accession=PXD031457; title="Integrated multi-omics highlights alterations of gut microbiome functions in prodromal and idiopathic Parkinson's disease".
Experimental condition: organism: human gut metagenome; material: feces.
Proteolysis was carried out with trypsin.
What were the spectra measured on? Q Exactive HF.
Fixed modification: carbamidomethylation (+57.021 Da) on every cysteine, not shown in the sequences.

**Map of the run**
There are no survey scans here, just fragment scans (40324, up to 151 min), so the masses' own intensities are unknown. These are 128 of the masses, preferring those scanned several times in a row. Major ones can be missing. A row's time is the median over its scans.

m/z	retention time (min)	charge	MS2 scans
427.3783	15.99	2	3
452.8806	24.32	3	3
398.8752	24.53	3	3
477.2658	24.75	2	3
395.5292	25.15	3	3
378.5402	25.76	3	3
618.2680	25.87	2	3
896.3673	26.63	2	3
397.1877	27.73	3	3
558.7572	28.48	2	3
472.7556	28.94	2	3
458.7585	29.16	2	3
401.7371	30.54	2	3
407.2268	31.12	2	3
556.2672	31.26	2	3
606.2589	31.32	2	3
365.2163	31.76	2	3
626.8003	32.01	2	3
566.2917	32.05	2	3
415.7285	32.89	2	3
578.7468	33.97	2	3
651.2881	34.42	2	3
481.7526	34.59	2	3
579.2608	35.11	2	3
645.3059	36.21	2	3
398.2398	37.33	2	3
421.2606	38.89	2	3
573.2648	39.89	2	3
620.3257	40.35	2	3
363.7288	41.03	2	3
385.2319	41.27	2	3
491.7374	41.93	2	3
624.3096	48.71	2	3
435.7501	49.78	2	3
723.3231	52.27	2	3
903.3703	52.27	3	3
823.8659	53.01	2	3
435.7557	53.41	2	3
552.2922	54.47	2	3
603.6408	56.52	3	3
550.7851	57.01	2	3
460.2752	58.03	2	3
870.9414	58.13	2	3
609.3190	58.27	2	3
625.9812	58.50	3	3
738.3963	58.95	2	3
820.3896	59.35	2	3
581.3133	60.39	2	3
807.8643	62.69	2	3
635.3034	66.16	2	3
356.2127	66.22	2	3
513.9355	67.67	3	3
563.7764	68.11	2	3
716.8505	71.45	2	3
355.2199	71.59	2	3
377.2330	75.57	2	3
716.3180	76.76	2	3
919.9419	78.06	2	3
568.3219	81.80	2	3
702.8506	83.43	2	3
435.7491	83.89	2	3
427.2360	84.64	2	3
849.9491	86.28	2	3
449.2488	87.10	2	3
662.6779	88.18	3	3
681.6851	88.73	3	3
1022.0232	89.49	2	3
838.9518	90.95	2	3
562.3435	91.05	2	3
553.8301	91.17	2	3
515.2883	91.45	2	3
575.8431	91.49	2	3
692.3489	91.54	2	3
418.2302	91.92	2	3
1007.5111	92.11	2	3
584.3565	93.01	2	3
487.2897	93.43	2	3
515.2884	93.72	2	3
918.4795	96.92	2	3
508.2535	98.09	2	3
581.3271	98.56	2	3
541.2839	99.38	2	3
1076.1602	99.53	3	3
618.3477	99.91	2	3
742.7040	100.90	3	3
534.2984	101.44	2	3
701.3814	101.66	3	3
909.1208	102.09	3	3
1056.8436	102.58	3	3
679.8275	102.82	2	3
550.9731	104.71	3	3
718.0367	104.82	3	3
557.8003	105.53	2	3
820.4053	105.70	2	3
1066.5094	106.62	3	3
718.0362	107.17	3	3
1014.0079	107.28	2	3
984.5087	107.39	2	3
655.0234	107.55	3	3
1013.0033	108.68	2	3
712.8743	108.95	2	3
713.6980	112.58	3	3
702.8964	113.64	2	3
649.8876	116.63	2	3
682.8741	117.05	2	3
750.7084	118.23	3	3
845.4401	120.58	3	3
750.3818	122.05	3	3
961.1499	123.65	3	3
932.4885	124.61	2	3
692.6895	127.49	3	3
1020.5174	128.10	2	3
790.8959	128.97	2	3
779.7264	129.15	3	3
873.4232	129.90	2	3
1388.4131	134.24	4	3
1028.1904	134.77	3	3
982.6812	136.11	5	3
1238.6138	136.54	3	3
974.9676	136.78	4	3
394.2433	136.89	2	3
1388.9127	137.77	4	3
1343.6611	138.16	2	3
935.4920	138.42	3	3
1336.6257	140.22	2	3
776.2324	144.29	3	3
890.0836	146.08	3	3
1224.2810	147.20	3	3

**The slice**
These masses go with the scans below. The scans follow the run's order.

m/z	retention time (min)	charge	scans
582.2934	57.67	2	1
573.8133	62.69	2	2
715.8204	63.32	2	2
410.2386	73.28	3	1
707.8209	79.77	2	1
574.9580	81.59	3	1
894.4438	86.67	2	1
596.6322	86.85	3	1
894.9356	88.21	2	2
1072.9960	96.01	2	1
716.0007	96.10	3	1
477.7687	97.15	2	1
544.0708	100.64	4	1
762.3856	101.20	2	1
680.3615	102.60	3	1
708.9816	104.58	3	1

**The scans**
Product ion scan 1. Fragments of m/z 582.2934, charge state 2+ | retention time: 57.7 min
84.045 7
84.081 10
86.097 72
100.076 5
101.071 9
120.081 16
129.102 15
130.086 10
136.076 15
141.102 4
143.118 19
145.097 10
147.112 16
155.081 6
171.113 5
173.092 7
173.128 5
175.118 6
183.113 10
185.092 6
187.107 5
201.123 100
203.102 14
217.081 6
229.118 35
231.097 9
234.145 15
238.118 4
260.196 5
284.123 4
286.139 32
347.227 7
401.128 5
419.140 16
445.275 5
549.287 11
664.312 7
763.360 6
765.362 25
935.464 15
Likeliest peptide: DLGITDSDISK [near certain]
Assigned peaks: [(84.08, "imm. K-NH3"), (86.10, "imm. L/I"), (129.10, "y1-H2O"), (130.09, "y1-NH3"), (143.12, "internal-LG-CO"), (147.11, "y1"), (171.11, "internal-LG"), (201.12, "a2"), (217.08, "internal-TD"), (229.12, "b2"), (234.15, "y2"), (286.14, "b3"), (347.23, "y3"), (419.14, "internal-TDSD"), (549.29, "y5"), (664.31, "y6"), (765.36, "y7"), (935.46, "y9")]

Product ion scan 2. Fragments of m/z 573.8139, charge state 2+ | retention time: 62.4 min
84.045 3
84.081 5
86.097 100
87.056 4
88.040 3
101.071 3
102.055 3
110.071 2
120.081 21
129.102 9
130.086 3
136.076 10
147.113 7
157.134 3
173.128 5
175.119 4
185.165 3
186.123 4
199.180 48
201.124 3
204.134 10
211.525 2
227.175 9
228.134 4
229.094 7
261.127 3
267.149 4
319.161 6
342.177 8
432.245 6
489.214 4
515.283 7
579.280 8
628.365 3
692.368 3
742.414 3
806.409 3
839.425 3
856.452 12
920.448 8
Likeliest peptide: LINNIM[Oxidation]LDGK [very likely] or LINNIM[Oxidation]IDGK [long shot]
Assigned peaks under the best match: [(84.08, "imm. K-NH3"), (86.10, "imm. L/I"), (87.06, "imm. N"), (88.04, "imm. D"), (129.10, "y1-H2O"), (130.09, "y1-NH3"), (147.11, "y1"), (186.12, "y2-H2O"), (199.18, "a2"), (204.13, "y2"), (227.18, "b2"), (228.13, "internal-IN"), (229.09, "internal-NN"), (261.13, "internal-IM[Oxidation]"), (319.16, "y3"), (342.18, "internal-INN"), (432.25, "y4"), (489.21, "internal-NNIM[Oxidation]"), (515.28, "y5-CH4SO"), (579.28, "y5"), (628.37, "y6-CH4SO"), (692.37, "y6"), (742.41, "y7-CH4SO"), (806.41, "y7"), (856.45, "y8-CH4SO"), (920.45, "y8")]

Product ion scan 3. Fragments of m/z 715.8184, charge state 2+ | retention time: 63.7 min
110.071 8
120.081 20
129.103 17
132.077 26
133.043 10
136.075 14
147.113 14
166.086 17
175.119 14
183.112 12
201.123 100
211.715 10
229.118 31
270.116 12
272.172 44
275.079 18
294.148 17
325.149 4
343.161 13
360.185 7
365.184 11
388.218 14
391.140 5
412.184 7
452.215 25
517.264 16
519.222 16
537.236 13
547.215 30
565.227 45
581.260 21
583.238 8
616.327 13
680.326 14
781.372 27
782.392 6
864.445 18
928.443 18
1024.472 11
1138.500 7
Likeliest peptide: DLNCFTVESAM[Oxidation]K [near certain]
Assigned peaks: [(120.08, "imm. F"), (129.10, "y1-H2O"), (133.04, "imm. C(cam)"), (147.11, "y1"), (201.12, "a2"), (229.12, "b2"), (275.08, "internal-NC"), (294.15, "y2"), (325.15, "b3-H2O"), (343.16, "b3"), (365.18, "y3"), (388.22, "y4-CH4SO"), (452.22, "y4"), (517.26, "y5-CH4SO"), (581.26, "y5"), (616.33, "y6-CH4SO"), (680.33, "y6"), (781.37, "y7"), (864.45, "y8-CH4SO"), (928.44, "y8"), (1024.47, "y9-CH4SO")]

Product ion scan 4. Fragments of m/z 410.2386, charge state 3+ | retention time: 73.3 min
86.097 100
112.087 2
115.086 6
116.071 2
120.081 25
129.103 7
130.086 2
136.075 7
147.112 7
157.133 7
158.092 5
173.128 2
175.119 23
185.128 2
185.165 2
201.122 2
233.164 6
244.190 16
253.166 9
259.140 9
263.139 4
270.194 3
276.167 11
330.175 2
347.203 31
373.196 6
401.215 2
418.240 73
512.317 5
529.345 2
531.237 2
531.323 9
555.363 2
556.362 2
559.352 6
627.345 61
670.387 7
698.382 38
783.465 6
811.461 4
Likeliest peptide: LRLEDALAATR [near certain]
Assigned peaks: [(86.10, "imm. L/I"), (112.09, "imm. R-NH3"), (157.13, "internal-AL-CO"), (158.09, "y1-NH3"), (175.12, "y1"), (185.13, "internal-AL"), (253.17, "b2-NH3"), (259.14, "y2-NH3"), (270.19, "b2"), (276.17, "y2"), (330.18, "y3-NH3"), (347.20, "y3"), (401.22, "y4-NH3"), (418.24, "y4"), (512.32, "b4"), (531.32, "y5"), (627.35, "b5"), (670.39, "a6"), (698.38, "b6"), (783.47, "a7"), (811.46, "b7")]

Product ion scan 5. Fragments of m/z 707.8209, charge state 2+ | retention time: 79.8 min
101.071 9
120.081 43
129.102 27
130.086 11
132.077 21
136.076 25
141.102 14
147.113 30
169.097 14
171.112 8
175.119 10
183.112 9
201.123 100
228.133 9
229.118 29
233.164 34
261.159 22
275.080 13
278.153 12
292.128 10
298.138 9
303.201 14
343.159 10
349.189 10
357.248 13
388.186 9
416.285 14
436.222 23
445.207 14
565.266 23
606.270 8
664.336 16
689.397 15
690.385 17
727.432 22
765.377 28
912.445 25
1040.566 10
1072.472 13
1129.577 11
Relative to scan 3, the neutral mass is about 15.99 Da lighter. Shared peaks include that scan's b2, b3 and y1. Moved by the same mass: scan 3's y2 to 278.15, y3 to 349.19, y4 to 436.22, y5 to 565.27, y6 to 664.34.
Likeliest peptide: DLNCFTVESAMK [near certain]
Assigned peaks: [(120.08, "imm. F"), (129.10, "y1-H2O"), (130.09, "y1-NH3"), (147.11, "y1"), (201.12, "a2"), (228.13, "internal-LN"), (229.12, "b2"), (275.08, "internal-NC"), (278.15, "y2"), (343.16, "b3"), (349.19, "y3"), (436.22, "y4"), (565.27, "y5"), (664.34, "y6"), (765.38, "y7"), (912.45, "y8"), (1072.47, "y9")]

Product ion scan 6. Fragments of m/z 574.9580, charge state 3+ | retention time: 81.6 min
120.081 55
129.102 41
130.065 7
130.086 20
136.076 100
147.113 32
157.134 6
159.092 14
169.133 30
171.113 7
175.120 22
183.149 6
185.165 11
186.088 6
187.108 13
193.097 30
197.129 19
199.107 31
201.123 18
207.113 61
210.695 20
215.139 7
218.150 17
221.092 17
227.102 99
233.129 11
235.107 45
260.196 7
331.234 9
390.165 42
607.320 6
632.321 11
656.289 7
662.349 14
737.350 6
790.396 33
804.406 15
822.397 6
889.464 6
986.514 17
Likeliest peptide: AYIPEYPVGTADDIAK [near certain]
Assigned peaks: [(129.10, "y1-H2O"), (130.09, "y1-NH3"), (136.08, "imm. Y"), (147.11, "y1"), (169.13, "internal-PV-CO"), (197.13, "internal-PV"), (199.11, "internal-PE-CO"), (201.12, "y2-NH3"), (207.11, "a2"), (218.15, "y2"), (227.10, "internal-PE"), (235.11, "b2"), (331.23, "y3"), (390.17, "internal-PEY"), (632.32, "y6"), (737.35, "b6"), (790.40, "y8"), (889.46, "y9"), (986.51, "y10")]

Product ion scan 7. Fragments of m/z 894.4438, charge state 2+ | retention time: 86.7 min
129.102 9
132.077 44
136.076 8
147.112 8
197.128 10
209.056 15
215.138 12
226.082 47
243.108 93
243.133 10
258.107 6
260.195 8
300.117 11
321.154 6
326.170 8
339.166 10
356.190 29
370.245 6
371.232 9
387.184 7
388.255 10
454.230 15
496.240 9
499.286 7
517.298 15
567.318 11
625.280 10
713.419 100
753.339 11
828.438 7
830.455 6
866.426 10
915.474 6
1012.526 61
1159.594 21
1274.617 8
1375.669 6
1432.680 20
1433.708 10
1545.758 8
Likeliest peptide: NQLGTDFPSDPVEQLK [near certain]
Assigned peaks: [(129.10, "y1-H2O"), (147.11, "y1"), (197.13, "internal-PV"), (226.08, "b2-NH3"), (243.11, "b2"), (258.11, "internal-EQ"), (260.20, "y2"), (300.12, "internal-PSD"), (326.17, "internal-PVE"), (339.17, "b3-NH3"), (356.19, "b3"), (370.25, "y3-H2O"), (371.23, "y3-NH3"), (387.18, "internal-LGTD"), (388.26, "y3"), (454.23, "internal-PVEQ"), (496.24, "b5-H2O"), (499.29, "y4-H2O"), (517.30, "y4"), (567.32, "internal-PVEQL"), (625.28, "internal-PSDPVE"), (713.42, "y6"), (828.44, "y7"), (915.47, "y8"), (1012.53, "y9"), (1159.59, "y10"), (1274.62, "y11"), (1375.67, "y12"), (1432.68, "y13"), (1545.76, "y14")]

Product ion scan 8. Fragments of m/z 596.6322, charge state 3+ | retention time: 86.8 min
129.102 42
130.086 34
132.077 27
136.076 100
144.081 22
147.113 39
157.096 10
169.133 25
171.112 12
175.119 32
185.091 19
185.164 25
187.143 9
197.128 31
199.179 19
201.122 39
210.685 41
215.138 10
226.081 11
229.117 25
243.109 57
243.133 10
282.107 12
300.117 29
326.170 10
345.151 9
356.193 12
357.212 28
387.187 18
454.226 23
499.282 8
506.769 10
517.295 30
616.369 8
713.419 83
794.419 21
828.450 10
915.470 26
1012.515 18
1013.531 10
Same neutral mass as scan 7, at another charge and at about the same time. Shared peaks include that scan's b2, b3, y1, y4, y6, y7, y8 and y9.
Likeliest peptide: NQLGTDFPSDPVEQLK [near certain]
Assigned peaks: [(129.10, "y1-H2O"), (130.09, "y1-NH3"), (147.11, "y1"), (226.08, "b2-NH3"), (243.11, "b2"), (282.11, "internal-PSD-H2O"), (300.12, "internal-PSD"), (326.17, "internal-PVE"), (356.19, "b3"), (357.21, "y6++"), (387.19, "internal-LGTD"), (454.23, "internal-PVEQ"), (499.28, "y4-H2O"), (506.77, "y9++"), (517.30, "y4"), (616.37, "y5"), (713.42, "y6"), (828.45, "y7"), (915.47, "y8"), (1012.52, "y9"), (1013.53, "y9 isotope")]

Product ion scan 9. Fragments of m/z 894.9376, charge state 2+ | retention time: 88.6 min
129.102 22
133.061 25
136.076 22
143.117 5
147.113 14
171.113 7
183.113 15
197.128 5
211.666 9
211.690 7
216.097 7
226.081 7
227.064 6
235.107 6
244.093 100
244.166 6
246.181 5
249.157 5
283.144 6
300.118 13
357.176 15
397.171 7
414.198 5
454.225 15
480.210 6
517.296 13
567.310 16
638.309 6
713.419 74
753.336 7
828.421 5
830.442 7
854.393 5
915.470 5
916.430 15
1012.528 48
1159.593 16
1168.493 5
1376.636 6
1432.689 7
Compared with scan 8, this peptide measures about 0.99 Da heavier. The peaks in common include scan 8's y1, y4, y6, y8 and y9. Shifted by that mass: that scan's b2 to 244.09, b3 to 357.18.
Likeliest peptide: N[Deamidated]QLGTDFPSDPVEQLK [likely] or NQ[Deamidated]LGTDFPSDPVEQLK [long shot]
Assigned peaks under the best match: [(129.10, "y1-H2O"), (143.12, "internal-LG-CO"), (147.11, "y1"), (171.11, "internal-LG"), (197.13, "internal-PV"), (216.10, "a2"), (226.08, "b2-H2O"), (227.06, "b2-NH3"), (244.09, "b2"), (300.12, "internal-PSD"), (357.18, "b3"), (397.17, "b4-NH3"), (414.20, "b4"), (454.23, "internal-PVEQ"), (517.30, "y4"), (567.31, "internal-PVEQL"), (713.42, "y6"), (915.47, "y8"), (1012.53, "y9"), (1159.59, "y10"), (1432.69, "y13")]

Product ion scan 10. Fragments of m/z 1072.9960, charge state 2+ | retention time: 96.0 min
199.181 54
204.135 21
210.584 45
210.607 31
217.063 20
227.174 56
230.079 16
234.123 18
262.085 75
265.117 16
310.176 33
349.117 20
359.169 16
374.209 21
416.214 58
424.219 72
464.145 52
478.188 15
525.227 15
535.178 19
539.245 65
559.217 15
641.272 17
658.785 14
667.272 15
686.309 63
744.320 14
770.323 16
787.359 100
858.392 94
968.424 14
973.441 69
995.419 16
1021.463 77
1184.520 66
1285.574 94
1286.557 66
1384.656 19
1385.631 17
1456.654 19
Likeliest peptide: LLM[Oxidation]NSDAVTYYATFDNYK [near certain]
Assigned peaks: [(199.18, "a2"), (227.17, "b2"), (230.08, "internal-DN"), (262.09, "internal-M[Oxidation]N"), (265.12, "internal-TY"), (310.18, "y2"), (349.12, "internal-M[Oxidation]NS"), (374.21, "b3"), (424.22, "y3"), (464.15, "internal-M[Oxidation]NSD"), (478.19, "internal-TFDN"), (539.25, "y4"), (686.31, "y5"), (744.32, "b7-NH3"), (770.32, "y6-NH3"), (787.36, "y6"), (858.39, "y7"), (1021.46, "y8"), (1184.52, "y9"), (1285.57, "y10"), (1286.56, "y10 isotope"), (1384.66, "y11")]

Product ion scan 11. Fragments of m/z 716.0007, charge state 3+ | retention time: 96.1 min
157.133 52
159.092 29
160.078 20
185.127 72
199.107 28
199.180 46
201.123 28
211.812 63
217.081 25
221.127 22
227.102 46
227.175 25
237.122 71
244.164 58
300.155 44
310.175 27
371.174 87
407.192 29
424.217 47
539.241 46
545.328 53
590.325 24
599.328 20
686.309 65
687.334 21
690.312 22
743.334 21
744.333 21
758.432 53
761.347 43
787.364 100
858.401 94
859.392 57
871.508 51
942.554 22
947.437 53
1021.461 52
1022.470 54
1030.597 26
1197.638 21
Likeliest peptide: LLM[Oxidation]NSDAVTYYATFDNYK isolated at M+1 [near certain]
Assigned peaks: [(199.18, "a2"), (227.18, "b2"), (310.18, "y2"), (407.19, "y3-NH3"), (424.22, "y3"), (539.24, "y4"), (686.31, "y5"), (690.31, "b6"), (743.33, "b7-H2O"), (744.33, "b7-NH3"), (761.35, "b7"), (787.36, "y6"), (858.40, "y7"), (859.39, "y7 isotope"), (1021.46, "y8"), (1022.47, "y8 isotope")]

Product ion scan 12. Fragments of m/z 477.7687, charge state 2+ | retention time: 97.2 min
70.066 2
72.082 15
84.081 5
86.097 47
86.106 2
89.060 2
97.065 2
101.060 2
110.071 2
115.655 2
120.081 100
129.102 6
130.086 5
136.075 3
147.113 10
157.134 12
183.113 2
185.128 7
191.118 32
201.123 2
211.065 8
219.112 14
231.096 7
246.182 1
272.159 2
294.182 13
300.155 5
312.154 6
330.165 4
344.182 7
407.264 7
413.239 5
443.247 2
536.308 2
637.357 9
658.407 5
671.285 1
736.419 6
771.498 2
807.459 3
Likeliest peptide: FAVTELFK [near certain]
Assigned peaks: [(72.08, "imm. V"), (84.08, "imm. K-NH3"), (86.10, "imm. L/I"), (120.08, "imm. F"), (129.10, "y1-H2O"), (130.09, "y1-NH3"), (147.11, "y1"), (183.11, "internal-VT-H2O"), (191.12, "a2"), (201.12, "internal-VT"), (219.11, "b2"), (231.10, "internal-TE"), (272.16, "internal-AVT"), (294.18, "y2"), (312.15, "internal-VTE-H2O"), (330.17, "internal-VTE"), (344.18, "internal-TEL"), (407.26, "y3"), (443.25, "internal-VTEL"), (536.31, "y4"), (637.36, "y5"), (736.42, "y6"), (807.46, "y7")]

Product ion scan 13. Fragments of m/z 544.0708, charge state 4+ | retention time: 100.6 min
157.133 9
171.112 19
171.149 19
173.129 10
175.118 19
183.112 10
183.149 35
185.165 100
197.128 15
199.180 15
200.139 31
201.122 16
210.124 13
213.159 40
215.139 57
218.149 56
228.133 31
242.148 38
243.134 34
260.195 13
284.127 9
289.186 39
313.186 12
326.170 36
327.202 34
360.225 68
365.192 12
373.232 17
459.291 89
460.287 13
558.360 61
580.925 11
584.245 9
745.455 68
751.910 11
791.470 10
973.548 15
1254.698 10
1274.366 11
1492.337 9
Likeliest peptide: VINIHTIKPLDEELVVAAAK [near certain]
Assigned peaks: [(171.11, "internal-VA"), (185.17, "a2"), (197.13, "internal-TI-H2O"), (200.14, "y2-H2O"), (201.12, "y2-NH3"), (213.16, "b2"), (215.14, "internal-TI"), (218.15, "y2"), (228.13, "internal-IN"), (242.15, "internal-VAA"), (243.13, "internal-EL"), (289.19, "y3"), (313.19, "internal-VAAA"), (326.17, "internal-PLD"), (327.20, "b3"), (360.23, "y4"), (365.19, "internal-NIH"), (459.29, "y5"), (460.29, "b8++"), (558.36, "y6"), (751.91, "b13++"), (791.47, "b7"), (1254.70, "y12")]

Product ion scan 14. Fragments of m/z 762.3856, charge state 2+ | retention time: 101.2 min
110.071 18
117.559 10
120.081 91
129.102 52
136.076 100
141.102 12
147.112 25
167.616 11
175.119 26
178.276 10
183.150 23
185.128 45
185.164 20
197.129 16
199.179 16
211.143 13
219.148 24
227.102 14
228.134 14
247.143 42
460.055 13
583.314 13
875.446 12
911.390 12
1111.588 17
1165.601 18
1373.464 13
Likeliest peptide: unassigned

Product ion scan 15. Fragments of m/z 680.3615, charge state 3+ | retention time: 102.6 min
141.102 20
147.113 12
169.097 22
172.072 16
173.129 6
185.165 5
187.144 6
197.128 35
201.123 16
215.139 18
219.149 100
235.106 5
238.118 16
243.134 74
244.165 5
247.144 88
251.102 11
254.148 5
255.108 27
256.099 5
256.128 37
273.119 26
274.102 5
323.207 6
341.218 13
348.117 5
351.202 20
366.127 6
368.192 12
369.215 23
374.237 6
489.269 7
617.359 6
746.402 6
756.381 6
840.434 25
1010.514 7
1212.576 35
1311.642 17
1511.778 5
Likeliest peptide: VFIPASLVSDTYEKDLNK [near certain]
Assigned peaks: [(141.10, "internal-PA-CO"), (147.11, "y1"), (169.10, "internal-PA"), (173.13, "internal-SL-CO"), (201.12, "internal-SL"), (219.15, "a2"), (238.12, "internal-PAS-H2O"), (247.14, "b2"), (256.13, "internal-PAS"), (369.22, "internal-IPAS"), (374.24, "y3"), (489.27, "y4"), (617.36, "y5"), (746.40, "y6"), (756.38, "y13++"), (840.43, "y15++"), (1010.51, "y8"), (1212.58, "y10"), (1311.64, "y11"), (1511.78, "y13")]

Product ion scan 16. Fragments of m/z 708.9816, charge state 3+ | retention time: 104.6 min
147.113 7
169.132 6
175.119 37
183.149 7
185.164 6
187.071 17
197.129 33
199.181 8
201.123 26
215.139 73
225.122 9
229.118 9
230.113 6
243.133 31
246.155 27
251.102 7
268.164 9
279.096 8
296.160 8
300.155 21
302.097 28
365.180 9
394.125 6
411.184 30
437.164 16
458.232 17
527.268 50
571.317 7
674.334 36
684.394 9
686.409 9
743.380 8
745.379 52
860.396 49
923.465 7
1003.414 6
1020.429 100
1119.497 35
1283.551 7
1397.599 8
Likeliest peptide: ELADLADDYVCDAFGSAHR [near certain]
Assigned peaks: [(175.12, "y1"), (187.07, "internal-AD"), (201.12, "internal-DL-CO"), (215.14, "a2"), (225.12, "b2-H2O"), (229.12, "internal-DL"), (243.13, "b2"), (251.10, "internal-DY-CO"), (279.10, "internal-DY"), (296.16, "b3-H2O"), (300.16, "internal-LAD"), (302.10, "internal-ADD"), (394.13, "internal-DDY"), (411.18, "b4-H2O"), (527.27, "y5"), (674.33, "y6"), (745.38, "y7"), (860.40, "y8"), (1003.41, "y9-NH3"), (1020.43, "y9"), (1119.50, "y10"), (1397.60, "y12")]

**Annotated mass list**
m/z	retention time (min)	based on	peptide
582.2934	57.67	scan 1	DLGITDSDISK
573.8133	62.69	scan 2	LINNIM[Oxidation]LDGK
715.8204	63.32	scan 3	DLNCFTVESAM[Oxidation]K
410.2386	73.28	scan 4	LRLEDALAATR
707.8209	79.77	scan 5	DLNCFTVESAMK
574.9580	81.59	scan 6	AYIPEYPVGTADDIAK
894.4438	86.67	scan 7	NQLGTDFPSDPVEQLK
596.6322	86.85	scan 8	NQLGTDFPSDPVEQLK
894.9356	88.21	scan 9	N[Deamidated]QLGTDFPSDPVEQLK (site uncertain)
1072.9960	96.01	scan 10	LLM[Oxidation]NSDAVTYYATFDNYK
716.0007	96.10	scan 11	LLM[Oxidation]NSDAVTYYATFDNYK isolated at M+1
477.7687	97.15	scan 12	FAVTELFK
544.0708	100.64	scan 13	VINIHTIKPLDEELVVAAAK
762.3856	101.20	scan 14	unassigned
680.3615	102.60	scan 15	VFIPASLVSDTYEKDLNK
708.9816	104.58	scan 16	ELADLADDYVCDAFGSAHR